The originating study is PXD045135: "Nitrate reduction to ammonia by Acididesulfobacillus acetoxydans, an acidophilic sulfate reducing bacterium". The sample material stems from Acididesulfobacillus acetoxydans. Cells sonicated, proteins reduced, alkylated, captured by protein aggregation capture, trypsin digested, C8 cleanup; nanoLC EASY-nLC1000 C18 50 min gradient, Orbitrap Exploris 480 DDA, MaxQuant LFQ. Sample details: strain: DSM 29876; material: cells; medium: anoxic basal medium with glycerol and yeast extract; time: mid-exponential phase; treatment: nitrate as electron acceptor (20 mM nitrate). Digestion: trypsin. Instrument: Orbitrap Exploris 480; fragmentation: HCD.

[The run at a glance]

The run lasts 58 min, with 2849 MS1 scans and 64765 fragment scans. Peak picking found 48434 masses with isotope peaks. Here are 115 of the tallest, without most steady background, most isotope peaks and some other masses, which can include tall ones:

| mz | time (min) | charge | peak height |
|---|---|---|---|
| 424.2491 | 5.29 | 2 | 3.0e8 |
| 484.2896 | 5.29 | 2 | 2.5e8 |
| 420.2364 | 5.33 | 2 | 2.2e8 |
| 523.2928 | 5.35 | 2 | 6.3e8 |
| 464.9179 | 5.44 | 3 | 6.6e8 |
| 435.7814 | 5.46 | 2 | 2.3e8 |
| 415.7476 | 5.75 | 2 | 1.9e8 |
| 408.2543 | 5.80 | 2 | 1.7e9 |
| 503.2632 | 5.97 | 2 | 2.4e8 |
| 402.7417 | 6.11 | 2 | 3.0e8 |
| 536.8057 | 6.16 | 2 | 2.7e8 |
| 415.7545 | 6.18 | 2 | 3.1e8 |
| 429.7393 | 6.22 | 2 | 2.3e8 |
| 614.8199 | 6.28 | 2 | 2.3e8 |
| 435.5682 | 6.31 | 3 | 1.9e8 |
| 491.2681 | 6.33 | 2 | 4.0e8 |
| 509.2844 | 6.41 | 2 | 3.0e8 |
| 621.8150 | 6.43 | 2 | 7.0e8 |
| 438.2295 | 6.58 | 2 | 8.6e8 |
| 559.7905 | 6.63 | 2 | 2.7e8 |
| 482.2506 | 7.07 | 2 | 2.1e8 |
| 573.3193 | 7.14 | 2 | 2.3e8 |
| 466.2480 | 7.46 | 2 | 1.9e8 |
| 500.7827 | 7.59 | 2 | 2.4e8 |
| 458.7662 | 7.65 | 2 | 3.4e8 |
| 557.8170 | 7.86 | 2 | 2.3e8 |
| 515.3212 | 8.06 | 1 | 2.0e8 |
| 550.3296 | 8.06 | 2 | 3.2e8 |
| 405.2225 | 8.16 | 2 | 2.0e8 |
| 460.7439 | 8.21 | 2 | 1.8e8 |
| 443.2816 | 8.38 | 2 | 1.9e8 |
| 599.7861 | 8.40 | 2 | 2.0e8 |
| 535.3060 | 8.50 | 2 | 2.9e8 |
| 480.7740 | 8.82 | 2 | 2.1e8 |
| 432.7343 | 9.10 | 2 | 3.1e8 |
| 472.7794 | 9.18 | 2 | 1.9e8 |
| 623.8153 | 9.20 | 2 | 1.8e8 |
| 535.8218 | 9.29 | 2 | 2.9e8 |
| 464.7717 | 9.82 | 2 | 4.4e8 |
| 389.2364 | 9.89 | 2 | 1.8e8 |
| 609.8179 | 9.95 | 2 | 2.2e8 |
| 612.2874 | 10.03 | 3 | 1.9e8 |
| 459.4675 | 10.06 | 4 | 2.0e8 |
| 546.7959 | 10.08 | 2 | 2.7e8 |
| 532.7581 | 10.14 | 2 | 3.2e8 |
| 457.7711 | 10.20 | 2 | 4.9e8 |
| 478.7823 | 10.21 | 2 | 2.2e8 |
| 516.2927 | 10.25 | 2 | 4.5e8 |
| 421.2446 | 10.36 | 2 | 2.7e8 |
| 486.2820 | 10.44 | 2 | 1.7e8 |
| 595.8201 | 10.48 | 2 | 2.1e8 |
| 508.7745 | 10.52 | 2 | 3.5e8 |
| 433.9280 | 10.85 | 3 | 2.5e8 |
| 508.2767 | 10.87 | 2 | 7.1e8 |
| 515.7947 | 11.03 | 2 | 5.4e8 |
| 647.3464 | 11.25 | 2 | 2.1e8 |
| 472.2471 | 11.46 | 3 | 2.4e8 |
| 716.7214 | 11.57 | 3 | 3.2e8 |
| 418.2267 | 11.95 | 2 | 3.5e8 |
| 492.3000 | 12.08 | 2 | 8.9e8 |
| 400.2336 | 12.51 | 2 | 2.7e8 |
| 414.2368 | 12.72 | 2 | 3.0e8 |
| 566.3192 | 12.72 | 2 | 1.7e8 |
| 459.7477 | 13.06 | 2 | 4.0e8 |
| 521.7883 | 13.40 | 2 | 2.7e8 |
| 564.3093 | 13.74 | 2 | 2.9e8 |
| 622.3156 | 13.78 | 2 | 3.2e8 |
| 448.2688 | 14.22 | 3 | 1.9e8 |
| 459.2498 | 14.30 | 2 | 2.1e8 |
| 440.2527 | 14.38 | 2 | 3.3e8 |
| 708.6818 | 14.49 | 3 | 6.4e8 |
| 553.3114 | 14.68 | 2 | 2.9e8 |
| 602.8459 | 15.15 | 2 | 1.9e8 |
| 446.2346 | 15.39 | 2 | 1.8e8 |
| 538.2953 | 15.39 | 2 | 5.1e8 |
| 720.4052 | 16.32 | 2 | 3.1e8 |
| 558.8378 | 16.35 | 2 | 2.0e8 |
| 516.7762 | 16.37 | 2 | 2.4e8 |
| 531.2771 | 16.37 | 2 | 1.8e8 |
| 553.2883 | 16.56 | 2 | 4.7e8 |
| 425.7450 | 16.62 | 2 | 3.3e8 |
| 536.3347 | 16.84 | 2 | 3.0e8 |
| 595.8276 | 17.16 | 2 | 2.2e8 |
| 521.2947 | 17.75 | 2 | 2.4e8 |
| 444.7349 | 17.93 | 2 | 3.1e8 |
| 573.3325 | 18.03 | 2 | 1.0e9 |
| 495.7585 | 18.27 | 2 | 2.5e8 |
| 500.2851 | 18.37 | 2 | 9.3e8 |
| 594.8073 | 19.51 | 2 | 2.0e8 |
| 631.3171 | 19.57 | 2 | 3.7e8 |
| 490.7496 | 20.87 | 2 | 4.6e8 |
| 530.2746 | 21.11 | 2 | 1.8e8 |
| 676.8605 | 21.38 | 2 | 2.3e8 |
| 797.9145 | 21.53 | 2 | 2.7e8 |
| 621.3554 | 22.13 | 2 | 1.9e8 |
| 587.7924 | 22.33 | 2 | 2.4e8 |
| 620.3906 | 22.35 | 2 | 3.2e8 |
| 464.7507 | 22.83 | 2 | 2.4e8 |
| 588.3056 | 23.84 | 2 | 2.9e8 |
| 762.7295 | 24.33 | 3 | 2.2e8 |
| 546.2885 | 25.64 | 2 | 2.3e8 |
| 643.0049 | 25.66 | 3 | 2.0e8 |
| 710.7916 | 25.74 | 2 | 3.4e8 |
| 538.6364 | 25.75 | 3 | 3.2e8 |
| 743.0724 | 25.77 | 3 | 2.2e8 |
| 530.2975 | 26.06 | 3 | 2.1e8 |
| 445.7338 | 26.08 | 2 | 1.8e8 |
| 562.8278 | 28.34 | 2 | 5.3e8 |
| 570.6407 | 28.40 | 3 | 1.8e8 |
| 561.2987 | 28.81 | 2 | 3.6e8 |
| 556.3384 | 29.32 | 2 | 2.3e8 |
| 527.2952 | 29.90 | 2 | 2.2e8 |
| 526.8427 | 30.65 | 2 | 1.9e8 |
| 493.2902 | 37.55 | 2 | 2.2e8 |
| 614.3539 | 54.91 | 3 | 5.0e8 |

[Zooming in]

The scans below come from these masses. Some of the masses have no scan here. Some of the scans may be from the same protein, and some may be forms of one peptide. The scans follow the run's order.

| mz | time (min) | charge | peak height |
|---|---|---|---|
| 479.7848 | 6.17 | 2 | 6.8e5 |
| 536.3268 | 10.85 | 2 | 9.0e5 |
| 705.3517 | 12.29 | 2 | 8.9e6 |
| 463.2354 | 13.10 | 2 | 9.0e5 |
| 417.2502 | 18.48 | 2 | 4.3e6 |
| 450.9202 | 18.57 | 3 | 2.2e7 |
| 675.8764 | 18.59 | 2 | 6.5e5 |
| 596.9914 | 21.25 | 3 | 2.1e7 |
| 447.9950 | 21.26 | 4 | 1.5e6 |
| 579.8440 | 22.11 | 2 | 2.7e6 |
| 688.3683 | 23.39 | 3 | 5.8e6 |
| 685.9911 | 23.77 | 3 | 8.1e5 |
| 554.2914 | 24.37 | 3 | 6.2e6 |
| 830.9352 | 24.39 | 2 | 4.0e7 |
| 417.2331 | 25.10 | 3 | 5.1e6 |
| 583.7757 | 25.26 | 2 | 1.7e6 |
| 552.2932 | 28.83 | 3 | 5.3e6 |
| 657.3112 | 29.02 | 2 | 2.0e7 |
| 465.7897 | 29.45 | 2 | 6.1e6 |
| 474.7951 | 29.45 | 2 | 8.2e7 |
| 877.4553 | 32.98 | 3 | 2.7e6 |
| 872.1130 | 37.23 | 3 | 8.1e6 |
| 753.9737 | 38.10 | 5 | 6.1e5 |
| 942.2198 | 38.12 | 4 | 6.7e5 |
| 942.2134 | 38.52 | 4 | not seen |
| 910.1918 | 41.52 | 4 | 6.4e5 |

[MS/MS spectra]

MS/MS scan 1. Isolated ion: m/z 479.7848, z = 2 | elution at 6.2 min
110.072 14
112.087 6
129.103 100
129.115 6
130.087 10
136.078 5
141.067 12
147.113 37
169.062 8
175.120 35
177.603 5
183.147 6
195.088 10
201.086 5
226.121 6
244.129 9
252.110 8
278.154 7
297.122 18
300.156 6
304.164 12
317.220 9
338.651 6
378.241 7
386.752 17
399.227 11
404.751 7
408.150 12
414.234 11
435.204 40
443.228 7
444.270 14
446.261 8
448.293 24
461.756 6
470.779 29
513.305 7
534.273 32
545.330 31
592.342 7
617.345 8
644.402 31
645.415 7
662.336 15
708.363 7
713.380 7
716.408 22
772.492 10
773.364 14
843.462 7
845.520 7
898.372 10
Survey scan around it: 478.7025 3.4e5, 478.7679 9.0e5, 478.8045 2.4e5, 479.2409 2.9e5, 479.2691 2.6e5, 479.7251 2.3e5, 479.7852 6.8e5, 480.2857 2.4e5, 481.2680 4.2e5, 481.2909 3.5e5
Annotation: {"y_1 +K": 147.113, "y_3 +AV": 317.220, "y_4 +E": 446.261, "y_5 +V": 545.330, "y_6 +V": 644.402, "y_7 +K": 772.492, "y_7(2+)": 386.752, "y_8(2+) +D": 444.270, "b_4": 414.234, "b_5 +V": 513.305, "b_7 +EA": 713.380, "y_1-18": 129.103, "y_1-17": 130.087, "y_7-17(2+)": 378.241, "b_2-18": 169.062, "precursor-18(2+)": 470.779, "internal-VEA": 300.156, "internal-VVEA": 399.227}
Sequences that fit:
1. ADKVVEAVK (prob. 0.99)

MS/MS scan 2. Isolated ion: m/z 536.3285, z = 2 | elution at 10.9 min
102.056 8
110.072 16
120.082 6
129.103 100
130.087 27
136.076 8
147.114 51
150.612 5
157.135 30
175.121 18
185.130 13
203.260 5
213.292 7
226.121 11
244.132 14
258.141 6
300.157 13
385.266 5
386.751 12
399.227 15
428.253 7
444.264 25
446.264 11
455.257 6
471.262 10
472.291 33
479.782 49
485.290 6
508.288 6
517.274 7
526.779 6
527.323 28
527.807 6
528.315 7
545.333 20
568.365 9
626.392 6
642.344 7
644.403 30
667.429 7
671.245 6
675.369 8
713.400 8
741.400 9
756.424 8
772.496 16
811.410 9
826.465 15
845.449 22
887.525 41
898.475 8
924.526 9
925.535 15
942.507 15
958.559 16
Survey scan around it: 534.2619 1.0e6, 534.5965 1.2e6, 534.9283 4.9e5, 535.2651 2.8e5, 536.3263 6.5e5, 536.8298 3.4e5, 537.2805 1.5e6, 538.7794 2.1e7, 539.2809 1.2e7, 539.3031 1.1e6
Against scan 1, the neutral mass is about 113.09 Da heavier. Recurring here: that scan's y_1, y_4, y_5, y_6, y_7, y_7(2+) and y_8(2+). Moved by the same mass: that scan's b_4 to 527.323 (b_5 here), b_5 to 626.392 (b_6 here), b_7 to 826.465 (b_8 here).
Annotation: {"y_1 +K": 147.114, "y_4 +EAV": 446.264, "y_5 +V": 545.333, "y_6 +V": 644.403, "y_7 +K": 772.496, "y_7(2+)": 386.751, "y_8 +D": 887.525, "y_8(2+)": 444.264, "y_9 +A": 958.559, "y_9(2+)": 479.782, "b_2 +LA": 185.130, "b_3 +D": 300.157, "b_4 +K": 428.253, "b_5 +V": 527.323, "b_6 +V": 626.392, "b_8 +EA": 826.465, "b_9 +V": 925.535, "y_1-18": 129.103, "y_1-17": 130.087, "a_2": 157.135, "precursor-17(2+)": 527.807, "internal-DK": 244.132, "internal-VVEA": 399.227, "immonium E": 102.056}
Sequences that fit:
1. LADKVVEAVK (prob. 0.99)

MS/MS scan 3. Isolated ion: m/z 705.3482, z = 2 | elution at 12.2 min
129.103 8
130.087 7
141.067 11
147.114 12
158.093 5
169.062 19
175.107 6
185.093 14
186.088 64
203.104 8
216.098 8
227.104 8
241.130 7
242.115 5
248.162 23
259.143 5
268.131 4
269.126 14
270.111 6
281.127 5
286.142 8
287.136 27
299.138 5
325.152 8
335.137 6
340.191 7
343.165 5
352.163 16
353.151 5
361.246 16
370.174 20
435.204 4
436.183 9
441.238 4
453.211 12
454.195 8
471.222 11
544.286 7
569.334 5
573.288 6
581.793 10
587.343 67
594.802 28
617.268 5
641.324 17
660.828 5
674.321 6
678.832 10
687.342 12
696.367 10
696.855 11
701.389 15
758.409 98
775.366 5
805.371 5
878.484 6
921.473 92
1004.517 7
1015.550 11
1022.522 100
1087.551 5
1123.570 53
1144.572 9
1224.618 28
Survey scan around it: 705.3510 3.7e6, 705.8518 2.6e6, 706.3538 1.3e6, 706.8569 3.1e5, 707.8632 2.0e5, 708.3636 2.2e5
Annotation: {"y_1 +K": 147.114, "y_2 +T": 248.162, "y_3 +L": 361.246, "y_5 +PE": 587.343, "y_6 +N": 701.389, "y_7 +G": 758.409, "y_8 +Y": 921.473, "y_9 +T": 1022.522, "y_10 +T": 1123.570, "y_11 +T": 1224.618, "b_2 +AN": 186.088, "b_3 +T": 287.136, "y_1-18": 129.103, "y_1-17": 130.087, "y_5-18": 569.334, "y_9-18": 1004.517, "y_12-18(2+)": 660.828, "b_2-17": 169.062, "b_3-18": 269.126, "b_3-17": 270.111, "b_4-18": 370.174, "b_5-18": 471.222, "a_2": 158.093, "a_3": 259.143, "internal-TT-28": 175.107, "internal-TT-18": 185.093, "internal-TT": 203.104, "internal-NT": 216.098, "internal-PE": 227.104, "internal-YGN": 335.137, "internal-PEL": 340.191, "internal-TYGN": 436.183, "internal-PELT": 441.238}
Sequences that fit:
1. ANTTTYGNPELTK (prob. 0.90)

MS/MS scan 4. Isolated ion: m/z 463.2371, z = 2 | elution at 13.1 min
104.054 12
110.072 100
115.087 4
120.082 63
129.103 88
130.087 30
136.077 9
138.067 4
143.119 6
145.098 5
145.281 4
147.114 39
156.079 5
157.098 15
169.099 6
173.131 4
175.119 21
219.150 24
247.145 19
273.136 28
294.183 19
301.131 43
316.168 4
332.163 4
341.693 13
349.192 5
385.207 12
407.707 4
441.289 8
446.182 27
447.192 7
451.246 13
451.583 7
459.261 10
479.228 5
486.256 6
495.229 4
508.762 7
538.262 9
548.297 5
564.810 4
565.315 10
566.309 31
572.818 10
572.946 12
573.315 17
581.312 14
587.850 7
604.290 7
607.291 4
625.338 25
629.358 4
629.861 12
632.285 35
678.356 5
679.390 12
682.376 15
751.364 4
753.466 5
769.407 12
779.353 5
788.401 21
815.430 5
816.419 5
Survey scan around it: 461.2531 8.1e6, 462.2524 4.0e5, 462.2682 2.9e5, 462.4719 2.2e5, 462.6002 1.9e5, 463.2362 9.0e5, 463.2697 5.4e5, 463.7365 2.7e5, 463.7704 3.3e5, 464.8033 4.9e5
Annotation: {"y_1 +K": 147.114, "y_2 +F": 294.183, "y_5 +YPA": 625.338, "y_6 +Y": 788.401, "b_2 +HY": 301.131, "b_5 +YPA": 632.285, "b_6 +F": 779.353, "y_1-18": 129.103, "y_1-17": 130.087, "b_3-18": 446.182, "a_2": 273.136, "a_5": 604.290, "a_6": 751.364, "internal-PA": 169.099, "internal-PAF": 316.168, "internal-YPA": 332.163, "internal-YPAF": 479.228, "internal-YYPA": 495.229, "immonium H": 110.072, "immonium F": 120.082, "immonium Y": 136.077}
Sequences that fit:
1. HYYPAFK (prob. 0.90)

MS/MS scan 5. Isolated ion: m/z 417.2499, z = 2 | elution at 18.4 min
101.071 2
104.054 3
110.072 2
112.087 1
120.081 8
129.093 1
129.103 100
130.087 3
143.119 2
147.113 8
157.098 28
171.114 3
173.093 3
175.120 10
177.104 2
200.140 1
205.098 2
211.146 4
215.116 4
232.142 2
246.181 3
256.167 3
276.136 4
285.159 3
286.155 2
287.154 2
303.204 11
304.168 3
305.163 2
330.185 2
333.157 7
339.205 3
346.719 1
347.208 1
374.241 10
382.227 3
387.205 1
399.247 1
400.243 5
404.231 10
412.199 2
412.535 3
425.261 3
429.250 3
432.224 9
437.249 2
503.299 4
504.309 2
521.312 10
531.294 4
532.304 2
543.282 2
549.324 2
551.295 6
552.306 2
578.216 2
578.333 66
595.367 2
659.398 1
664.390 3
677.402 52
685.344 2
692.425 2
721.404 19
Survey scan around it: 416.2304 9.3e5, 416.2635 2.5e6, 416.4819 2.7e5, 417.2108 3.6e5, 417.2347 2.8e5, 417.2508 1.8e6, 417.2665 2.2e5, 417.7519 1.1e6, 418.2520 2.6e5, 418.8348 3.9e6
Annotation: {"y_1 +K": 147.113, "y_2 +V": 246.181, "y_3 +G": 303.204, "y_4 +A": 374.241, "y_5 +F": 521.312, "y_6 +G": 578.333, "y_7 +V": 677.402, "y_7(2+)": 339.205, "b_2 +GV": 157.098, "b_3 +V": 256.167, "b_6 +GFA": 531.294, "y_1-17": 130.087, "a_2": 129.103, "a_6": 503.299, "internal-GF-28": 177.104, "internal-GF": 205.098, "internal-GFA": 276.136, "internal-VGF": 304.168, "internal-GFAG": 333.157, "immonium F": 120.081}
Sequences that fit:
1. GVVGFAGVK (prob. 0.99)

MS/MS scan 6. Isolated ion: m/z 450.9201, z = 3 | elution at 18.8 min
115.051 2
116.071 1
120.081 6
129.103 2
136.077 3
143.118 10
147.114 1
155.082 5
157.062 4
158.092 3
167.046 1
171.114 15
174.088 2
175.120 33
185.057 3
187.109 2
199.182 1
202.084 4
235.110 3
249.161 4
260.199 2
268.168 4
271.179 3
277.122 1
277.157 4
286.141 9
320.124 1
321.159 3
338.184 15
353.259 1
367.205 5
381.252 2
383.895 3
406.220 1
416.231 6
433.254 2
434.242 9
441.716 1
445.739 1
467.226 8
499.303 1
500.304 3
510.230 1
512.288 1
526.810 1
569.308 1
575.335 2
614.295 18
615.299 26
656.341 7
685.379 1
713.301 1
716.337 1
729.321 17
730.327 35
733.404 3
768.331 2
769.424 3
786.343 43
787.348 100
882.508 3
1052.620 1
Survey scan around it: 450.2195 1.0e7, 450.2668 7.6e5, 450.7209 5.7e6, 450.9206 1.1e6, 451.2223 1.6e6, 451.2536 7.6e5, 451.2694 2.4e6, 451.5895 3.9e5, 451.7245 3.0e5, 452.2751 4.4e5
Annotation: {"y_1 +K": 147.114, "y_2 +L": 260.199, "y_4 +HD": 512.288, "y_5 +G": 569.308, "y_6 +S": 656.341, "y_7 +I": 769.424, "y_8 +L": 882.508, "y_10 +GI": 1052.620, "y_10(2+)": 526.810, "y_11(2+) +P": 575.335, "y_11(3+)": 383.895, "b_2 +SN": 202.084, "y_1-18": 129.103, "b_2-17": 185.057, "a_2": 174.088}
Sequences that fit:
1. SNPGILISGHDLK (prob. 0.90)
Another precursor seems to contribute: LGDFEYR, charge 2, m/z 450.22; its peaks: b_2 171.114, y_1 175.120, b_3 286.141, y_2 338.184, y_3 467.226, y_4 614.295, y_5 729.321, y_6 786.343

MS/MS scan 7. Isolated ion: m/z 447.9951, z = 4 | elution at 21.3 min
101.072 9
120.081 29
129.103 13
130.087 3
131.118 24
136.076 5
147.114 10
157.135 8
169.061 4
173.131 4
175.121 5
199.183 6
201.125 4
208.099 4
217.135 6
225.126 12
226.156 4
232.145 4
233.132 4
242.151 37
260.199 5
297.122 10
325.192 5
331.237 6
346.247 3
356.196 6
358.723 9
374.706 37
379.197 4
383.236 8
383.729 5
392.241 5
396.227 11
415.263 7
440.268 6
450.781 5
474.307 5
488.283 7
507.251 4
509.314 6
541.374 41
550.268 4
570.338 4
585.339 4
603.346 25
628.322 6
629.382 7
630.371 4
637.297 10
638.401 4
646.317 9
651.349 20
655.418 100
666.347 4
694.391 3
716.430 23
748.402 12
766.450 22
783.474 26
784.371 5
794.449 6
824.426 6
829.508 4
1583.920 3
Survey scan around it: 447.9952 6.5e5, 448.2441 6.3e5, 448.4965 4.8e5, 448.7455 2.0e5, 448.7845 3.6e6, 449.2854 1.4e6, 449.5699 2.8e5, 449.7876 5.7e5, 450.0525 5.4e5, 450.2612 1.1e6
Annotation: {"y_1 +K": 147.114, "y_3 +AK": 346.247, "y_4 +Q": 474.307, "y_5 +E": 603.346, "y_6 +I": 716.430, "y_6(2+)": 358.723, "y_7 +I": 829.508, "y_7(2+)": 415.263, "y_8(2+) +A": 450.781, "y_1-18": 129.103, "y_1-17": 130.087, "y_5-18": 585.339, "b_2-18": 169.061, "b_3-18": 297.122, "b_6-18": 637.297, "b_7-18": 784.371, "immonium Q": 101.072, "immonium F": 120.081}
Sequences that fit:
1. EGQPKDFSAIIEQAKK (prob. 0.90)
Another precursor seems to contribute: LQNPLALK, charge 2, m/z 448.78; its peaks: b_2 242.151, y_2 260.199, y_3 331.237, b_3 356.196, y_5 541.374, y_6 655.418, y_7 783.474

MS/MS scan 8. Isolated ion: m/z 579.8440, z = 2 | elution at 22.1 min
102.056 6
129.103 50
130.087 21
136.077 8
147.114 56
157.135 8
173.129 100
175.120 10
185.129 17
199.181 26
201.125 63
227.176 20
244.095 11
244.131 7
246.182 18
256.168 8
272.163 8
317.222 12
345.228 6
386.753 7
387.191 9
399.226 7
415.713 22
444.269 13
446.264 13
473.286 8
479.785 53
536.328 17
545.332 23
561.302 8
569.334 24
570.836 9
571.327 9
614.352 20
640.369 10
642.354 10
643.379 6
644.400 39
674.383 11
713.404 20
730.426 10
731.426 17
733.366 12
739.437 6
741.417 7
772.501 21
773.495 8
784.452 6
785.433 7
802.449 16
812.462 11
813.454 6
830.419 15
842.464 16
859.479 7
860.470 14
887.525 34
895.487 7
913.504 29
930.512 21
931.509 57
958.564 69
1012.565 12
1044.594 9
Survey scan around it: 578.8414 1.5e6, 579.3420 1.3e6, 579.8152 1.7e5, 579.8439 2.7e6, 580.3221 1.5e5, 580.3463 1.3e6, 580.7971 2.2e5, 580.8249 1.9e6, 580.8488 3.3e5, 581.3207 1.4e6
Relative to scan 2, this peptide measures about 87.03 Da heavier. Shared peaks include that scan's y_5, y_6, y_7, y_7(2+), y_8, y_8(2+), y_9 and y_9(2+). Shifted by that mass: that scan's b_2 to 272.163 (b_3 here), b_3 to 387.191 (b_4 here), b_5 to 614.352 (b_6 here), b_8 to 913.504 (b_9 here), b_9 to 1012.565 (b_10 here).
Annotation: {"y_1 +K": 147.114, "y_2 +V": 246.182, "y_3 +A": 317.222, "y_4 +E": 446.264, "y_5 +V": 545.332, "y_6 +V": 644.400, "y_7 +K": 772.501, "y_7(2+)": 386.753, "y_8 +D": 887.525, "y_8(2+)": 444.269, "y_9 +A": 958.564, "y_9(2+)": 479.785, "y_10(2+) +L": 536.328, "b_2 +SL": 201.125, "b_3 +A": 272.163, "b_4 +D": 387.191, "b_6 +KV": 614.352, "b_8 +VE": 842.464, "b_9 +A": 913.504, "b_10 +V": 1012.565, "y_1-18": 129.103, "y_1-17": 130.087, "b_9-18": 895.487, "a_2": 173.129, "precursor-18(2+)": 570.836, "precursor-17(2+)": 571.327, "internal-LA-28": 157.135, "internal-LA": 185.129, "internal-DK": 244.131, "internal-VVEA": 399.226, "immonium E": 102.056}
Sequences that fit:
1. SLADKVVEAVK (prob. 0.99)

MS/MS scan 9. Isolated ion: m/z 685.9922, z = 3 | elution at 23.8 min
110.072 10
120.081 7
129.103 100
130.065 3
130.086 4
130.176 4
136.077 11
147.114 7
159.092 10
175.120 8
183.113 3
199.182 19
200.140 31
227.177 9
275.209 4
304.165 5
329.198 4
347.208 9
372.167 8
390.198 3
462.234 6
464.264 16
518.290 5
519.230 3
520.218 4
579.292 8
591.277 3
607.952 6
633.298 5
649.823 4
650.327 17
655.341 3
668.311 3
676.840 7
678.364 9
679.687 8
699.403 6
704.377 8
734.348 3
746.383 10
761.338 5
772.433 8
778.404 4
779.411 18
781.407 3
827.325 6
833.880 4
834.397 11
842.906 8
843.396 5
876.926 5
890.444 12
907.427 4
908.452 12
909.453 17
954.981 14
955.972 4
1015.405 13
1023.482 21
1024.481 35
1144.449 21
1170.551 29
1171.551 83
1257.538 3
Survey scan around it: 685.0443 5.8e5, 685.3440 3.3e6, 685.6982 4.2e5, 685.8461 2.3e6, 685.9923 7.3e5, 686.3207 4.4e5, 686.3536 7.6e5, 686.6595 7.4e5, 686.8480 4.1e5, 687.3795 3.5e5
Annotation: {"y_1 +K": 147.114, "y_3 +QD": 390.198, "y_4 +K": 518.290, "y_5 +W": 704.377, "y_6 +W": 890.444, "y_14(2+)": 842.906, "y_15(3+) +H": 607.952, "b_3 +YAH": 372.167, "b_4 +F": 519.230, "b_7 +AGN": 761.338, "b_14(2+)": 833.880, "y_1-18": 129.103, "y_1-17": 130.086, "y_14-17(2+)": 834.397, "immonium H": 110.072, "immonium F": 120.081, "immonium Y": 136.077, "immonium W": 159.092}
Sequences that fit:
1. YAHFAGNYGNAWWKQDK (prob. 0.99)
Another precursor seems to contribute: AKFDETVDAAFR, charge 2, m/z 685.34; its peaks: y_1 175.120, b_2 200.140, b_3 347.208, b_4 462.234, y_4 464.264, y_5 579.292, b_5 591.277, y_8 908.452

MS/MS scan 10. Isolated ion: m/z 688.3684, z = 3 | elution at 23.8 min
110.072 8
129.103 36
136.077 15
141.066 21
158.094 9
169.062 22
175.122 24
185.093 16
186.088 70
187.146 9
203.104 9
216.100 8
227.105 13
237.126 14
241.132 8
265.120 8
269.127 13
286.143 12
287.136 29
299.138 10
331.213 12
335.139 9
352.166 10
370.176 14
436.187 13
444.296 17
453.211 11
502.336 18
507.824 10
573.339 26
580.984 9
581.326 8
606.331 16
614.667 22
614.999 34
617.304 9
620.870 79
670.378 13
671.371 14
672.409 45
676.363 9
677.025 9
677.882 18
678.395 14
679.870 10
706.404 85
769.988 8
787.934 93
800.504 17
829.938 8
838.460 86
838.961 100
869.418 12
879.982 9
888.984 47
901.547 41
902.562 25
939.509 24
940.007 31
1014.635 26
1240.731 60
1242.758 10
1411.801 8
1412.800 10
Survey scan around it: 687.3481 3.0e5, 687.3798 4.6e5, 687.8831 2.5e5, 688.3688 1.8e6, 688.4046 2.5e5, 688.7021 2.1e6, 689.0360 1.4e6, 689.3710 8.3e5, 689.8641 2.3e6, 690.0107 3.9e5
Compared with scan 3, the neutral mass is about 653.40 Da heavier. Recurring here: scan 3's b_2 and b_3. Shifted by that mass: scan 3's y_1 to 800.504 (y_7 here), y_2 to 901.547 (y_8 here), y_3 to 1014.635 (y_9 here), y_5 to 1240.731 (y_11 here), y_7 to 1411.801 (y_13 here).
Annotation: {"y_1 +R": 175.122, "y_3 +GV": 331.213, "y_4 +I": 444.296, "y_5 +E": 573.339, "y_6 +V": 672.409, "y_7 +K": 800.504, "y_8 +T": 901.547, "y_9 +L": 1014.635, "y_9(2+)": 507.824, "y_11 +PE": 1240.731, "y_11(2+)": 620.870, "y_13 +GN": 1411.801, "y_13(2+)": 706.404, "y_14(2+) +Y": 787.934, "y_15(2+) +T": 838.460, "y_16(2+) +T": 888.984, "y_17(2+) +T": 939.509, "b_2 +AN": 186.088, "b_3 +T": 287.136, "y_15-17(2+)": 829.938, "y_16-18(2+)": 879.982, "b_2-17": 169.062, "b_3-18": 269.127, "b_4-18": 370.176, "a_2": 158.094, "internal-TT-18": 185.093, "internal-TT": 203.104, "internal-NT": 216.100, "internal-PE": 227.105, "internal-TY-28": 237.126, "internal-TY": 265.120, "internal-YGN": 335.139, "internal-TYGN": 436.187, "immonium Y": 136.077, "y_15(2+) 13C": 838.961, "y_17(2+) 13C": 940.007, "y_13 13C": 1412.800}
Sequences that fit:
1. ANTTTYGNPELTKVEIGVR (prob. 0.99)

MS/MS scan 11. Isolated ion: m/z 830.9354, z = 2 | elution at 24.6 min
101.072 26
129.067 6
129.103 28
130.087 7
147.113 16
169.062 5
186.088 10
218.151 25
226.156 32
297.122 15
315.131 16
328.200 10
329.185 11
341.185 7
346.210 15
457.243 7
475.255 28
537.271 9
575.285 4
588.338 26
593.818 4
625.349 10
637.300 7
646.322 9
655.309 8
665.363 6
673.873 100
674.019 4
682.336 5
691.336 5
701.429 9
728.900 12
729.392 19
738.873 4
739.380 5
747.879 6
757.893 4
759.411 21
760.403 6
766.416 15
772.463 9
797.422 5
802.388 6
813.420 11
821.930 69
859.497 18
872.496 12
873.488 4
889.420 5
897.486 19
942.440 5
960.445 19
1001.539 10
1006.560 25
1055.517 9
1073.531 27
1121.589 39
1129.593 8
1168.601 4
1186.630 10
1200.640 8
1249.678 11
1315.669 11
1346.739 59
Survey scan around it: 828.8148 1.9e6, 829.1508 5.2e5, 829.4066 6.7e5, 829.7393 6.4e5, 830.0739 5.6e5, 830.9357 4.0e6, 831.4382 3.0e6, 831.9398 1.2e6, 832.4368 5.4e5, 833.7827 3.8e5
Relative to scan 7, this peptide measures about 128.10 Da lighter. The peaks in common include scan 7's y_1. Shifted by that mass: scan 7's y_3 to 218.151 (y_2 here), y_4 to 346.210 (y_3 here), y_5 to 475.255 (y_4 here), y_6 to 588.338 (y_5 here), y_7 to 701.429 (y_6 here).
Annotation: {"y_1 +K": 147.113, "y_2 +A": 218.151, "y_3 +Q": 346.210, "y_4 +E": 475.255, "y_5 +I": 588.338, "y_6 +I": 701.429, "y_7 +A": 772.463, "y_8 +S": 859.497, "y_9 +F": 1006.560, "y_10 +D": 1121.589, "y_11 +K": 1249.678, "y_11(2+)": 625.349, "y_12 +P": 1346.739, "y_12(2+)": 673.873, "y_14(2+) +GQ": 766.416, "b_3 +EGQ": 315.131, "b_6 +PKD": 655.309, "b_7 +F": 802.388, "b_8 +S": 889.420, "b_9 +A": 960.445, "b_10 +I": 1073.531, "b_10(2+)": 537.271, "b_11 +I": 1186.630, "b_11(2+)": 593.818, "b_12 +E": 1315.669, "b_14(2+) +QA": 757.893, "y_1-18": 129.103, "y_1-17": 130.087, "y_3-18": 328.200, "y_3-17": 329.185, "y_4-18": 457.243, "y_12-17(2+)": 665.363, "y_13-18(2+)": 728.900, "y_13-17(2+)": 729.392, "b_2-18": 169.062, "b_3-18": 297.122, "b_6-18": 637.300, "b_9-18": 942.440, "b_10-18": 1055.517, "b_11-18": 1168.601, "precursor-18(2+)": 821.930, "internal-GQ": 186.088, "internal-PK": 226.156, "internal-PKD": 341.185, "internal-PKDFS": 575.285, "internal-PKDFSA": 646.322, "immonium Q": 101.072}
Sequences that fit:
1. EGQPKDFSAIIEQAK (prob. 0.99)

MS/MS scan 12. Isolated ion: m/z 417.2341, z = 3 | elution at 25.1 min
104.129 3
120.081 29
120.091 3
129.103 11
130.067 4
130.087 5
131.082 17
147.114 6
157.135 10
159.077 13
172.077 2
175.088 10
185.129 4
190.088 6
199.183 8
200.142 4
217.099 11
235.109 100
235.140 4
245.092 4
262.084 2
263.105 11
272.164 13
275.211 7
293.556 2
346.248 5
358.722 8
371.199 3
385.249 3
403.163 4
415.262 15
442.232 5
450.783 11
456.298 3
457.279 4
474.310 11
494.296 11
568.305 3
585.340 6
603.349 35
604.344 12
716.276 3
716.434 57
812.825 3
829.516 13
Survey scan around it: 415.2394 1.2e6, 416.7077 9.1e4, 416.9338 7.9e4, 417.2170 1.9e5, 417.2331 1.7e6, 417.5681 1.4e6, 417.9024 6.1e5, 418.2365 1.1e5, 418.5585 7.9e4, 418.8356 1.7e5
Relative to scan 7, this peptide measures about 539.27 Da lighter. The peaks in common include that scan's y_3, y_4, y_5, y_6, y_6(2+), y_7, y_7(2+) and y_8(2+).
Annotation: {"y_1 +K": 147.114, "y_2 +K": 275.211, "y_3 +A": 346.248, "y_4 +Q": 474.310, "y_5 +E": 603.349, "y_6 +I": 716.434, "y_6(2+)": 358.722, "y_7 +I": 829.516, "y_7(2+)": 415.262, "y_8(2+) +A": 450.783, "y_9(2+) +S": 494.296, "b_2 +DF": 263.105, "y_1-18": 129.103, "y_1-17": 130.087, "y_4-18": 456.298, "y_4-17": 457.279, "y_5-18": 585.340, "b_2-18": 245.092, "b_4-18": 403.163, "a_2": 235.109, "internal-SA-28": 131.082, "internal-AI-28": 157.135, "internal-SA": 159.077, "internal-AI": 185.129, "internal-AK": 200.142, "internal-SAI": 272.164, "internal-IEQ": 371.199, "internal-SAII": 385.249, "internal-IEQA": 442.232, "immonium F": 120.081}
Sequences that fit:
1. DFSAIIEQAKK (prob. 0.99)

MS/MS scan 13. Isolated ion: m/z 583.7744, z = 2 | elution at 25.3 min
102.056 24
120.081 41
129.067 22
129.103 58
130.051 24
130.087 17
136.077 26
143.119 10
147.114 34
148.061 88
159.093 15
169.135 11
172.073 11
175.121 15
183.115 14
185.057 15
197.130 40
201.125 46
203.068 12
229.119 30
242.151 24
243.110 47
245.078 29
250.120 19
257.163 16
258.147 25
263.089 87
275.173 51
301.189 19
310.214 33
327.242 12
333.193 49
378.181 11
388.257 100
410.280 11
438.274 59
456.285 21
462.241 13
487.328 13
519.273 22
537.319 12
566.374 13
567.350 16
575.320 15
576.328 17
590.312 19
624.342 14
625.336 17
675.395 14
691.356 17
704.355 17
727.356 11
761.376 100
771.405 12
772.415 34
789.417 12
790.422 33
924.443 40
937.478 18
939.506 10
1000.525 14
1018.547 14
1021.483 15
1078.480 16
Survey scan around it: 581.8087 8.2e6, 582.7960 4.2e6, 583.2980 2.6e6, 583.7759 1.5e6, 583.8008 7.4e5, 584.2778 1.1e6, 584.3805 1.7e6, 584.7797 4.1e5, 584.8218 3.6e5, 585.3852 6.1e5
Annotation: {"y_1 +K": 147.114, "y_2 +W": 333.193, "y_3 +W": 519.273, "y_4 +A": 590.312, "y_5 +N": 704.355, "y_6 +G": 761.376, "y_7 +Y": 924.443, "b_2 +AG": 129.067, "b_3 +N": 243.110, "y_1-18": 129.103, "y_1-17": 130.087, "y_9-17": 1078.480, "immonium Y": 136.077, "immonium W": 159.093}
Sequences that fit:
1. AGNYGNAWWK (prob. 0.99)

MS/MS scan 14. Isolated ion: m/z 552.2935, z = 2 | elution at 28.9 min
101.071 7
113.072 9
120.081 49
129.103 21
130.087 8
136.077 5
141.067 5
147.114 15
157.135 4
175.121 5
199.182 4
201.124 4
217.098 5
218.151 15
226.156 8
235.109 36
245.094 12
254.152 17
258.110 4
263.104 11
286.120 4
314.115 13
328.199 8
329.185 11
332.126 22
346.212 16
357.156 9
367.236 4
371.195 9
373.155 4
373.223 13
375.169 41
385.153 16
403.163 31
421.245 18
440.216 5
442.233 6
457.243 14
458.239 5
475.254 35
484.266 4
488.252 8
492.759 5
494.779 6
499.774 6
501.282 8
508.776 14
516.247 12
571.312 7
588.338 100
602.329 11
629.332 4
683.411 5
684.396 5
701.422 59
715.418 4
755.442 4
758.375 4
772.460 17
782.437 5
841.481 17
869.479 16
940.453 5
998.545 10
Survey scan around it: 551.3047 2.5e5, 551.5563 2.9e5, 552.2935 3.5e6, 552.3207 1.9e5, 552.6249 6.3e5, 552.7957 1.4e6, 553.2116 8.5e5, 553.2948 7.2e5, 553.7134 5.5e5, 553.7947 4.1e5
Compared with scan 12, this peptide measures about 146.11 Da lighter. Recurring here: that scan's b_2 and y_1. Moved by the same mass, divided by the ion's charge: scan 12's y_9(2+) to 421.245 (y_8(2+) here).
Annotation: {"y_1 +K": 147.114, "y_2 +A": 218.151, "y_3 +Q": 346.212, "y_4 +E": 475.254, "y_5 +I": 588.338, "y_6 +I": 701.422, "y_7 +A": 772.460, "y_8 +S(-18.01)": 841.481, "y_8(2+)": 421.245, "y_9(2+) +F": 494.779, "b_2 +DF": 263.104, "b_3 +S(-18.01)": 332.126, "b_4 +A": 403.163, "b_5 +I": 516.247, "b_6 +I": 629.332, "b_7 +E": 758.375, "y_1-18": 129.103, "y_1-17": 130.087, "y_2-17": 201.124, "y_3-18": 328.199, "y_3-17": 329.185, "y_4-18": 457.243, "y_5-17": 571.312, "y_6-18": 683.411, "y_6-17": 684.396, "b_2-18": 245.094, "b_3-18": 314.115, "b_4-18": 385.153, "b_9-17": 940.453, "a_2": 235.109, "a_4": 375.169, "a_5": 488.252, "internal-S(-18.01)A-28": 113.072, "internal-S(-18.01)A": 141.067, "internal-FS(-18.01)": 217.098, "internal-S(-18.01)AI": 254.152, "internal-EQ": 258.110, "internal-S(-18.01)AII": 367.236, "internal-IEQ": 371.195, "internal-IEQA": 442.233, "immonium Q": 101.071, "immonium F": 120.081}
Sequences that fit:
1. DFS(-18.01)AIIEQAK (prob. 0.90)

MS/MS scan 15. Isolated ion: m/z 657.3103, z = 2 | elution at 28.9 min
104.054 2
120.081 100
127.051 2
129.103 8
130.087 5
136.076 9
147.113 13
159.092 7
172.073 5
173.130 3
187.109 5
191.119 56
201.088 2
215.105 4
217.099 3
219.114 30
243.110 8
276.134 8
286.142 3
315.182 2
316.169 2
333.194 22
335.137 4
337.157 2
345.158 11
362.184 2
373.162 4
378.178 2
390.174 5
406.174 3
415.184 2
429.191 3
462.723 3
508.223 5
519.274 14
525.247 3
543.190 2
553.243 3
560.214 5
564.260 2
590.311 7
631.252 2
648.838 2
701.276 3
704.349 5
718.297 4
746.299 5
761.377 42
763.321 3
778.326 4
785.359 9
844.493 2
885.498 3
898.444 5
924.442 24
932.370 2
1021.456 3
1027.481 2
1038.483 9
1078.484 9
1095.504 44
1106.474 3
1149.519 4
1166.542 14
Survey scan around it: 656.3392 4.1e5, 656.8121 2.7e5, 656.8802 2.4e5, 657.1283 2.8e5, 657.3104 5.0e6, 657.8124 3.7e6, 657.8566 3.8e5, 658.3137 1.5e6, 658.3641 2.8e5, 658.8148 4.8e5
Relative to scan 13, this peptide measures about 147.07 Da heavier. Shared peaks include scan 13's y_1, y_2, y_3, y_4, y_5, y_6 and y_7. Moved by the same mass: that scan's b_2 to 276.134 (b_3 here), b_3 to 390.174 (b_4 here).
Annotation: {"y_1 +K": 147.113, "y_2 +W": 333.194, "y_3 +W": 519.274, "y_4 +A": 590.311, "y_5 +N": 704.349, "y_6 +G": 761.377, "y_7 +Y": 924.442, "y_7(2+)": 462.723, "y_8 +N": 1038.483, "y_9 +G": 1095.504, "y_10 +A": 1166.542, "b_2 +FA": 219.114, "b_3 +G": 276.134, "b_4 +N": 390.174, "b_5 +Y": 553.243, "y_1-18": 129.103, "y_1-17": 130.087, "y_2-18": 315.182, "y_2-17": 316.169, "y_8-17": 1021.456, "y_9-17": 1078.484, "y_10-17": 1149.519, "b_8-17": 778.326, "a_2": 191.119, "a_4": 362.184, "a_5": 525.247, "internal-GN": 172.073, "internal-AGN": 243.110, "internal-GNY": 335.137, "internal-AGNY": 406.174, "internal-GNAW": 429.191, "immonium F": 120.081, "immonium Y": 136.076, "immonium W": 159.092}
Sequences that fit:
1. FAGNYGNAWWK (prob. 0.99)

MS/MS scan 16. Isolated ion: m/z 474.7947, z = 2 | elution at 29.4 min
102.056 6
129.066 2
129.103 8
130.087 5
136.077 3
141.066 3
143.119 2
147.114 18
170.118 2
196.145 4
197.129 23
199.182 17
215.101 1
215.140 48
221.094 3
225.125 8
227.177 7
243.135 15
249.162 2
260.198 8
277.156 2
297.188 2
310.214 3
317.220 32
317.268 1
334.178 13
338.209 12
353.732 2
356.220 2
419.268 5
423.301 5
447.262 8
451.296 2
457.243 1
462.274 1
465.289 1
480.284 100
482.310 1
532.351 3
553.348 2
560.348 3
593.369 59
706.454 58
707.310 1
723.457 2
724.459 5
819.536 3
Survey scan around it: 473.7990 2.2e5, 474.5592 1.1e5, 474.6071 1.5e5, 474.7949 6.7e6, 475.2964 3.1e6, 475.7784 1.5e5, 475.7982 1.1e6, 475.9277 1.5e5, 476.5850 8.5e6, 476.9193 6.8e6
Annotation: {"y_1 +K": 147.114, "y_2 +L": 260.198, "y_3 +G": 317.220, "y_4 +Y": 480.284, "y_5 +I": 593.369, "y_5(2+)": 297.188, "y_6 +L": 706.454, "y_6(2+)": 353.732, "y_7 +L": 819.536, "b_2 +EL": 243.135, "b_3 +L": 356.220, "y_1-18": 129.103, "y_1-17": 130.087, "y_4-18": 462.274, "b_2-18": 225.125, "b_3-18": 338.209, "b_4-18": 451.296, "a_1": 102.056, "a_2": 215.140, "internal-LL-28": 199.182, "internal-YG": 221.094, "internal-LL": 227.177, "internal-IY-28": 249.162, "internal-IY": 277.156, "internal-IYG": 334.178, "internal-LIYG": 447.262, "immonium Y": 136.077}
Sequences that fit:
1. ELLIYGLK (prob. 0.99)

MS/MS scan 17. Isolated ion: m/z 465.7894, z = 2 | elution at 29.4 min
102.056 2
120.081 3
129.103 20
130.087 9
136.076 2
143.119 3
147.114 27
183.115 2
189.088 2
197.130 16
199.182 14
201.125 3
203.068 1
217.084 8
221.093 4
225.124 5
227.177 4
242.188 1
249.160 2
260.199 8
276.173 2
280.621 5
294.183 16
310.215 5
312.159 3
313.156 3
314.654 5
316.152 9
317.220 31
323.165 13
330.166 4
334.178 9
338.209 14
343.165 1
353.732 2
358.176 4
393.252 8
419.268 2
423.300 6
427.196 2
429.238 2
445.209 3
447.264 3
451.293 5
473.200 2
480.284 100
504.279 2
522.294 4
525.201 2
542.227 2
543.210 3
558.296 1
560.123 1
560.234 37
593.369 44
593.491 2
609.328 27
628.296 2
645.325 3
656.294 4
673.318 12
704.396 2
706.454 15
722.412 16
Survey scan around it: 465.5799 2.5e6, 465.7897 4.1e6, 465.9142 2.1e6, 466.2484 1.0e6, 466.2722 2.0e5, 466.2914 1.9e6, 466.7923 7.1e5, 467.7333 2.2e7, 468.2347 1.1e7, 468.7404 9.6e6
Against scan 16, this peptide measures about 18.01 Da lighter. Shared peaks include that scan's y_1, y_2, y_3, y_4, y_5, y_6 and y_6(2+). Moved by the same mass: that scan's b_2 to 225.124, b_3 to 338.209.
Annotation: {"y_1 +K": 147.114, "y_2 +L": 260.199, "y_3 +G": 317.220, "y_4 +Y": 480.284, "y_5 +I": 593.369, "y_6 +L": 706.454, "y_6(2+)": 353.732, "b_2 +(-18.01)-EL": 225.124, "b_3 +L": 338.209, "b_4 +I": 451.293, "y_1-18": 129.103, "y_1-17": 130.087, "y_2-18": 242.188, "a_2": 197.130, "a_3": 310.215, "a_4": 423.300, "internal-LL-28": 199.182, "internal-YG": 221.093, "internal-LL": 227.177, "internal-IYG": 334.178, "internal-LIYG": 447.264, "immonium E": 102.056, "immonium Y": 136.076}
Sequences that fit:
1. (-18.01)-ELLIYGLK (prob. 0.75)

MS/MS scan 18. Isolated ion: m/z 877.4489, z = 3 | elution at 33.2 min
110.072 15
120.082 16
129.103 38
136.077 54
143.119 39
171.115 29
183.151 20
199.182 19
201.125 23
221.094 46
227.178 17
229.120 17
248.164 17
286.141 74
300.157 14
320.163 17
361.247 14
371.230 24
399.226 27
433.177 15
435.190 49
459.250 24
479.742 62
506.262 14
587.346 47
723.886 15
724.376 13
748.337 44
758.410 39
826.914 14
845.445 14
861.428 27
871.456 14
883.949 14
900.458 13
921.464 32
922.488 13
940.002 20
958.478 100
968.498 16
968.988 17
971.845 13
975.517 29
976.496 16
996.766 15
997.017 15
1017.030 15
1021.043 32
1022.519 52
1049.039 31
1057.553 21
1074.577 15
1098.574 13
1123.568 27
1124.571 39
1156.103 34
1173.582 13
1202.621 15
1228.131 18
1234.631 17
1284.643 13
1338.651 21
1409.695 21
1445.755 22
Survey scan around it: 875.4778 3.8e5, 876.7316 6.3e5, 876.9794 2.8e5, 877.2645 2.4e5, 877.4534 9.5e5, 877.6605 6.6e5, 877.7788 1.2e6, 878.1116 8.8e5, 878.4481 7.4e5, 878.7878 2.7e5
Relative to scan 3, the neutral mass is about 1220.64 Da heavier. Shared peaks include scan 3's y_2, y_3, y_5, y_7, y_8, y_9 and y_10.
Annotation: {"y_2 +TK": 248.164, "y_3 +L": 361.247, "y_5 +PE": 587.346, "y_7 +GN": 758.410, "y_8 +Y": 921.464, "y_9 +T": 1022.519, "y_10 +T": 1123.568, "y_12 +NT": 1338.651, "y_13 +A": 1409.695, "y_15(2+) +DK": 826.914, "y_17(2+) +LL": 940.002, "y_18(2+) +A": 975.517, "y_19(2+) +M(+15.99)": 1049.039, "y_20(2+) +V": 1098.574, "b_2 +YG": 221.094, "b_3 +V": 320.163, "b_4 +D": 435.190, "y_1-18": 129.103, "internal-DVM(+15.99)A": 433.177, "immonium Y": 136.077}
Sequences that fit:
1. YGVDVM(+15.99)ALLDKANTTTYGNPELTK (prob. 0.99)
Another precursor seems to contribute: VADLIDANAEKLAM(+15.99)IETLDNGKPIRETTGIDVPLSSDHFR, charge 5, m/z 877.06; its peaks: b_2 171.115, b_3 286.141, b_4 399.226, y_3 459.250, y_6 748.337, y_7 861.428, y_8 958.478, y_9 1057.553

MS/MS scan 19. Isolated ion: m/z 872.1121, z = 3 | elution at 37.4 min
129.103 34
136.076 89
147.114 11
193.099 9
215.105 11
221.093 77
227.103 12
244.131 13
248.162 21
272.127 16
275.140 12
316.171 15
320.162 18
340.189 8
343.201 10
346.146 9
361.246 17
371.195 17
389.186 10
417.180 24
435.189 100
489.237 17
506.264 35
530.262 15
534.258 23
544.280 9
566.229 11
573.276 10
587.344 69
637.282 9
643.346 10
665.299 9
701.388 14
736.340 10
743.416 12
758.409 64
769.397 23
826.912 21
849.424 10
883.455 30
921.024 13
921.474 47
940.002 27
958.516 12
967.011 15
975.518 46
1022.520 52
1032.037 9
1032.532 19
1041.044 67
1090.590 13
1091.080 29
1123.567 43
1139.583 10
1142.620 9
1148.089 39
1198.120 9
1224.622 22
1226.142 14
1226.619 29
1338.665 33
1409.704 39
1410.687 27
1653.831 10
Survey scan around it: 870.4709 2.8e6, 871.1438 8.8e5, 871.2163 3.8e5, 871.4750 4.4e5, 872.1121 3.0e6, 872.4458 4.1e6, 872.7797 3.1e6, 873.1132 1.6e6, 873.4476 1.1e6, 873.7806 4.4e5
Compared with scan 18, this peptide measures about 16.01 Da lighter. Recurring here: that scan's y_8, y_9, y_10, y_12, y_13, y_15(2+), y_17(2+) and y_18(2+). Shifted by that mass, divided by the ion's charge: that scan's y_19(2+) to 1041.044.
Annotation: {"y_1 +K": 147.114, "y_2 +T": 248.162, "y_3 +L": 361.246, "y_5 +PE": 587.344, "y_6 +N": 701.388, "y_7 +G": 758.409, "y_8 +Y": 921.474, "y_9 +T": 1022.520, "y_10 +T": 1123.567, "y_11 +T": 1224.622, "y_12 +N": 1338.665, "y_13 +A": 1409.704, "y_14(2+) +K": 769.397, "y_15(2+) +D": 826.912, "y_16(2+) +L": 883.455, "y_17(2+) +L": 940.002, "y_18(2+) +A": 975.518, "y_19(2+) +M": 1041.044, "y_21(2+) +DV": 1148.089, "y_23(2+) +GV": 1226.142, "b_2 +YG": 221.093, "b_3 +V": 320.162, "b_4 +D": 435.189, "b_5 +V": 534.258, "b_6 +M": 665.299, "b_7 +A": 736.340, "b_8 +L": 849.424, "y_1-18": 129.103, "y_7-17(2+)": 371.195, "y_18-17(2+)": 967.011, "y_19-18(2+)": 1032.037, "y_19-17(2+)": 1032.532, "y_21-17(2+)": 1139.583, "b_4-18": 417.180, "a_2": 193.099, "a_5": 506.264, "internal-VD": 215.105, "internal-PE": 227.103, "internal-DK": 244.131, "internal-GVD": 272.127, "internal-MAL": 316.171, "internal-PEL": 340.189, "internal-DVM": 346.146, "immonium Y": 136.076}
Sequences that fit:
1. YGVDVMALLDKANTTTYGNPELTK (prob. 0.99)

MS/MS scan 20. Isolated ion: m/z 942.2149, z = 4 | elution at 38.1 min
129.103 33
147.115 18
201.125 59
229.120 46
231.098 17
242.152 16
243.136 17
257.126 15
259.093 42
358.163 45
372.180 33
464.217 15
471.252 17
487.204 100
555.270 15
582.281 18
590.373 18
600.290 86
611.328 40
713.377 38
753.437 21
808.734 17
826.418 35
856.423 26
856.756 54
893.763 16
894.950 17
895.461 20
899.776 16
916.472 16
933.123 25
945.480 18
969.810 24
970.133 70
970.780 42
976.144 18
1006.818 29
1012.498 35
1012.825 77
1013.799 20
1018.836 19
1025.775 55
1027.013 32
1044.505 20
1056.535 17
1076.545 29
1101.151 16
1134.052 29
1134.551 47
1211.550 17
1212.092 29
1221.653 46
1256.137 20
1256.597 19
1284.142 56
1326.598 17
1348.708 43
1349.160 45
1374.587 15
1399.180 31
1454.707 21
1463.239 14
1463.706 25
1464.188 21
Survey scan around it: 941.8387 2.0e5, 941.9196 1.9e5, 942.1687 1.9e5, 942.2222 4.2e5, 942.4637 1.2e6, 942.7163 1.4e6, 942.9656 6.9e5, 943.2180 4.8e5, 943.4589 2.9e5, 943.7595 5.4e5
Annotation: {"y_1 +K": 147.115, "y_5": 590.373, "y_6 +Y": 753.437, "y_10": 1221.653, "y_10(2+)": 611.328, "y_14(2+)": 826.418, "y_15(2+) +H": 894.950, "y_16(2+) +T": 945.480, "y_17(2+) +Y": 1027.013, "y_18(2+) +V": 1076.545, "y_19(2+) +D": 1134.052, "y_21(2+) +GV": 1212.092, "y_23(2+) +GS": 1284.142, "y_23(3+)": 856.423, "y_25(2+) +TE": 1399.180, "y_25(3+)": 933.123, "b_2 +DL": 229.120, "b_3 +E": 358.163, "b_4 +E": 487.204, "b_5 +L": 600.290, "b_6 +L": 713.377, "b_11": 1256.597, "y_1-18": 129.103, "y_26-17(2+)": 1454.707, "b_5-18": 582.281, "b_12-17": 1326.598, "a_2": 201.125, "internal-TE": 231.098, "internal-LQ": 242.152, "internal-LE": 243.136, "internal-QQ": 257.126, "internal-EE": 259.093, "internal-LEE": 372.180, "y_23(3+) 13C": 856.756, "y_19(2+) 13C": 1134.551}
Sequences that fit:
1. DLEELLQQTEGSGVDVYTHGEMLPAHYYPAFKK (prob. 0.99)

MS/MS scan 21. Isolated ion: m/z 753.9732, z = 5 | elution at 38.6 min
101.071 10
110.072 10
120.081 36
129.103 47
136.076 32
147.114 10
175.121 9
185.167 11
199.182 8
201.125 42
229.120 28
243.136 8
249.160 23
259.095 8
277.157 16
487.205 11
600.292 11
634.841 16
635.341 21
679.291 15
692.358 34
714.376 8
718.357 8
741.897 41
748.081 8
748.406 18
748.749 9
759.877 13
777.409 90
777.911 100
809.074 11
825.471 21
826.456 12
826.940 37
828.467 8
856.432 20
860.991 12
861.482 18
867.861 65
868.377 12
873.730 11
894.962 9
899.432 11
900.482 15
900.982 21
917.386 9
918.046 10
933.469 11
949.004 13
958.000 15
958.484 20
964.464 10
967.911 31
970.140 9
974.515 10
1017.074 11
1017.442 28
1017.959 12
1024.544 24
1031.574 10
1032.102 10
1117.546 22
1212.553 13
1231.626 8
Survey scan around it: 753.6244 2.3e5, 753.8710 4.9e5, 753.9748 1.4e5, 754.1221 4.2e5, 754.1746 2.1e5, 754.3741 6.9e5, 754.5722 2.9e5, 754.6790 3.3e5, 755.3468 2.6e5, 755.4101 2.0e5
The same neutral mass as scan 20, at another charge and at about the same time. Shared peaks include scan 20's b_2, b_4, b_5, y_1, y_15(2+) and y_23(3+).
Annotation: {"y_1 +K": 147.114, "y_15(2+)": 894.962, "y_23(3+)": 856.432, "y_24(3+) +E": 899.432, "b_2 +DL": 229.120, "b_4 +EE": 487.205, "b_5 +L": 600.292, "y_1-18": 129.103, "a_2": 201.125, "immonium Q": 101.071, "immonium H": 110.072, "immonium F": 120.081, "immonium Y": 136.076}
Sequences that fit:
1. DLEELLQQTEGSGVDVYTHGEMLPAHYYPAFKK (prob. 0.60)

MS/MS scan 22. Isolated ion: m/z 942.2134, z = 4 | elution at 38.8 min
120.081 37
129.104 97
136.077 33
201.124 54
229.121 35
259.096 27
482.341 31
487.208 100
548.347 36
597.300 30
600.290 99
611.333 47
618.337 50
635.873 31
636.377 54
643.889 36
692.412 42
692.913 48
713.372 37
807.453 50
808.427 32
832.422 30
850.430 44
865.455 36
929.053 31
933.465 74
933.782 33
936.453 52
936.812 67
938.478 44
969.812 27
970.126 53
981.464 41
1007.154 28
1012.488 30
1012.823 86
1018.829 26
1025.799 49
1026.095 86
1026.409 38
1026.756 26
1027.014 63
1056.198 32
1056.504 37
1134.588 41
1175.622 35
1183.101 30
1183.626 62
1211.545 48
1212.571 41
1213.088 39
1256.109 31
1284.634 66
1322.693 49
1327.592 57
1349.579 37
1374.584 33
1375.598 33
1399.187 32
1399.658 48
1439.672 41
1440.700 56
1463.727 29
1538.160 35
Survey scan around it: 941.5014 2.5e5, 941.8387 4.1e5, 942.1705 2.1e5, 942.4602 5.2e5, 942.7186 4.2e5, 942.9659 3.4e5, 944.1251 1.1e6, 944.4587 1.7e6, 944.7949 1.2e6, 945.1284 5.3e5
Same precursor as scan 20. Recurring here: scan 20's b_2, b_4, b_5, b_6, y_10(2+), y_17(2+) and y_25(2+).
Annotation: {"y_10(2+)": 611.333, "y_17(2+)": 1027.014, "y_25(2+)": 1399.187, "y_28(3+) +LQQ": 1056.198, "b_2 +DL": 229.121, "b_4 +EE": 487.208, "b_5 +L": 600.290, "b_6 +L": 713.372, "y_1-18": 129.104, "a_2": 201.124, "immonium F": 120.081, "immonium Y": 136.077}
Sequences that fit:
1. DLEELLQQTEGSGVDVYTHGEMLPAHYYPAFKK (prob. 0.60)

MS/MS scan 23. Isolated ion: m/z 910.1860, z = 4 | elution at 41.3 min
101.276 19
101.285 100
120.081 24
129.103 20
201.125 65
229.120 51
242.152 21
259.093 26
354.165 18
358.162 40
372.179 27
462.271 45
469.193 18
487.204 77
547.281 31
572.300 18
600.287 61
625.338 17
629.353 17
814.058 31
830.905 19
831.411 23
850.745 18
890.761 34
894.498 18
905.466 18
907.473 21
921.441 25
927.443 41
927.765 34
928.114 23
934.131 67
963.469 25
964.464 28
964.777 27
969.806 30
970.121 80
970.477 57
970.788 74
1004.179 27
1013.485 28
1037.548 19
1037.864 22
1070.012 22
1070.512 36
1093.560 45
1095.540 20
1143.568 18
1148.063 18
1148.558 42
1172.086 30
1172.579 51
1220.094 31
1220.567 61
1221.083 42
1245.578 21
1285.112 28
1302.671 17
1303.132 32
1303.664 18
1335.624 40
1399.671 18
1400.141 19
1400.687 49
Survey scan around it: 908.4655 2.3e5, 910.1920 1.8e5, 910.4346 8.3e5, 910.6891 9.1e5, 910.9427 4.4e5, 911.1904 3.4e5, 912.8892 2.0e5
Compared with scan 20, this peptide measures about 128.12 Da lighter. The peaks in common include that scan's b_2, b_3, b_4 and b_5. Moved by the same mass, divided by the ion's charge: scan 20's y_10 to 1093.560 (y_9 here), y_10(2+) to 547.281 (y_9(2+) here), y_15(2+) to 830.905 (y_14(2+) here), y_19(2+) to 1070.012 (y_18(2+) here), y_23(2+) to 1220.094 (y_22(2+) here).
Annotation: {"y_4": 462.271, "y_5 +Y": 625.338, "y_9": 1093.560, "y_9(2+)": 547.281, "y_14(2+)": 830.905, "y_18(2+)": 1070.012, "y_20(2+) +GV": 1148.063, "y_22(2+) +GS": 1220.094, "y_27(3+)": 1013.485, "b_2 +DL": 229.120, "b_3 +E": 358.162, "b_4 +E": 487.204, "b_5 +L": 600.287, "b_13": 1400.687, "y_1-18": 129.103, "b_4-18": 469.193, "a_2": 201.125, "a_5": 572.300, "internal-LEE": 372.179, "immonium F": 120.081, "y_14(2+) 13C": 831.411, "y_18(2+) 13C": 1070.512, "y_20(2+) 13C": 1148.558}
Sequences that fit:
1. DLEELLQQTEGSGVDVYTHGEMLPAHYYPAFK (prob. 0.90)

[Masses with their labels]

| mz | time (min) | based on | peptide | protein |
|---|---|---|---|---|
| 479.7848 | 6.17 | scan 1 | ADKVVEAVK | hcp |
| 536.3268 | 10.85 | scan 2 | LADKVVEAVK | hcp |
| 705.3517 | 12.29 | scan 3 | ANTTTYGNPELTK | hcp |
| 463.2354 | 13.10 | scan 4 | HYYPAFK | hcp |
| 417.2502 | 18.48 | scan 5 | GVVGFAGVK | hcp |
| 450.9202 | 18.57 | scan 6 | SNPGILISGHDLK | hcp |
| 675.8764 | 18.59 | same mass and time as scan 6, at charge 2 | SNPGILISGHDLK | hcp |
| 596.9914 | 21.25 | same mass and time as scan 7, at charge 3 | EGQPKDFSAIIEQAKK | hcp |
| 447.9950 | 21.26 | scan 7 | EGQPKDFSAIIEQAKK | hcp |
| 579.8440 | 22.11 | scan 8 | SLADKVVEAVK | hcp |
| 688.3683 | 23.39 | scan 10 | ANTTTYGNPELTKVEIGVR | hcp |
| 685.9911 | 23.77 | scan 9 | YAHFAGNYGNAWWKQDK | hcp |
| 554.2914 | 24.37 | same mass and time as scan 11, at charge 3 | EGQPKDFSAIIEQAK | hcp |
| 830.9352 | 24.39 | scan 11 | EGQPKDFSAIIEQAK | hcp |
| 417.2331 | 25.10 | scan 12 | DFSAIIEQAKK | hcp |
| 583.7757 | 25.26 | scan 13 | AGNYGNAWWK | hcp |
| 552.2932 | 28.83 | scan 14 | DFS(-18.01)AIIEQAK | hcp |
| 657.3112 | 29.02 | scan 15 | FAGNYGNAWWK | hcp |
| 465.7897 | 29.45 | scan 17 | (-18.01)-ELLIYGLK (uncertain) | hcp, if the peptide is right |
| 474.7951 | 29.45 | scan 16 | ELLIYGLK | hcp |
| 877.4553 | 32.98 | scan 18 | YGVDVM(+15.99)ALLDKANTTTYGNPELTK | hcp |
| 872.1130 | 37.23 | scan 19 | YGVDVMALLDKANTTTYGNPELTK | hcp |
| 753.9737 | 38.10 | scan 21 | DLEELLQQTEGSGVDVYTHGEMLPAHYYPAFKK (uncertain) | hcp, if the peptide is right |
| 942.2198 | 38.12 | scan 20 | DLEELLQQTEGSGVDVYTHGEMLPAHYYPAFKK | hcp |
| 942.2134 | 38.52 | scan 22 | DLEELLQQTEGSGVDVYTHGEMLPAHYYPAFKK (uncertain) | hcp, if the peptide is right |
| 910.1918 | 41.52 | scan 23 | DLEELLQQTEGSGVDVYTHGEMLPAHYYPAFK | hcp |

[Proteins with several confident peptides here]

- Scans 1, 2, 3, 4, 5, 6, 7, 8, 9, 10, 11, 12, 13, 14, 15, 16, 18, 19, 20 and 23: 19 peptides of Hydroxylamine reductase (hcp, A0A8S0W699). These scans cover residues 147-154, 204-296, 327-335, 342-357 and 380-390 of its 549 residues. Scans 17, 21 and 22 may belong here too.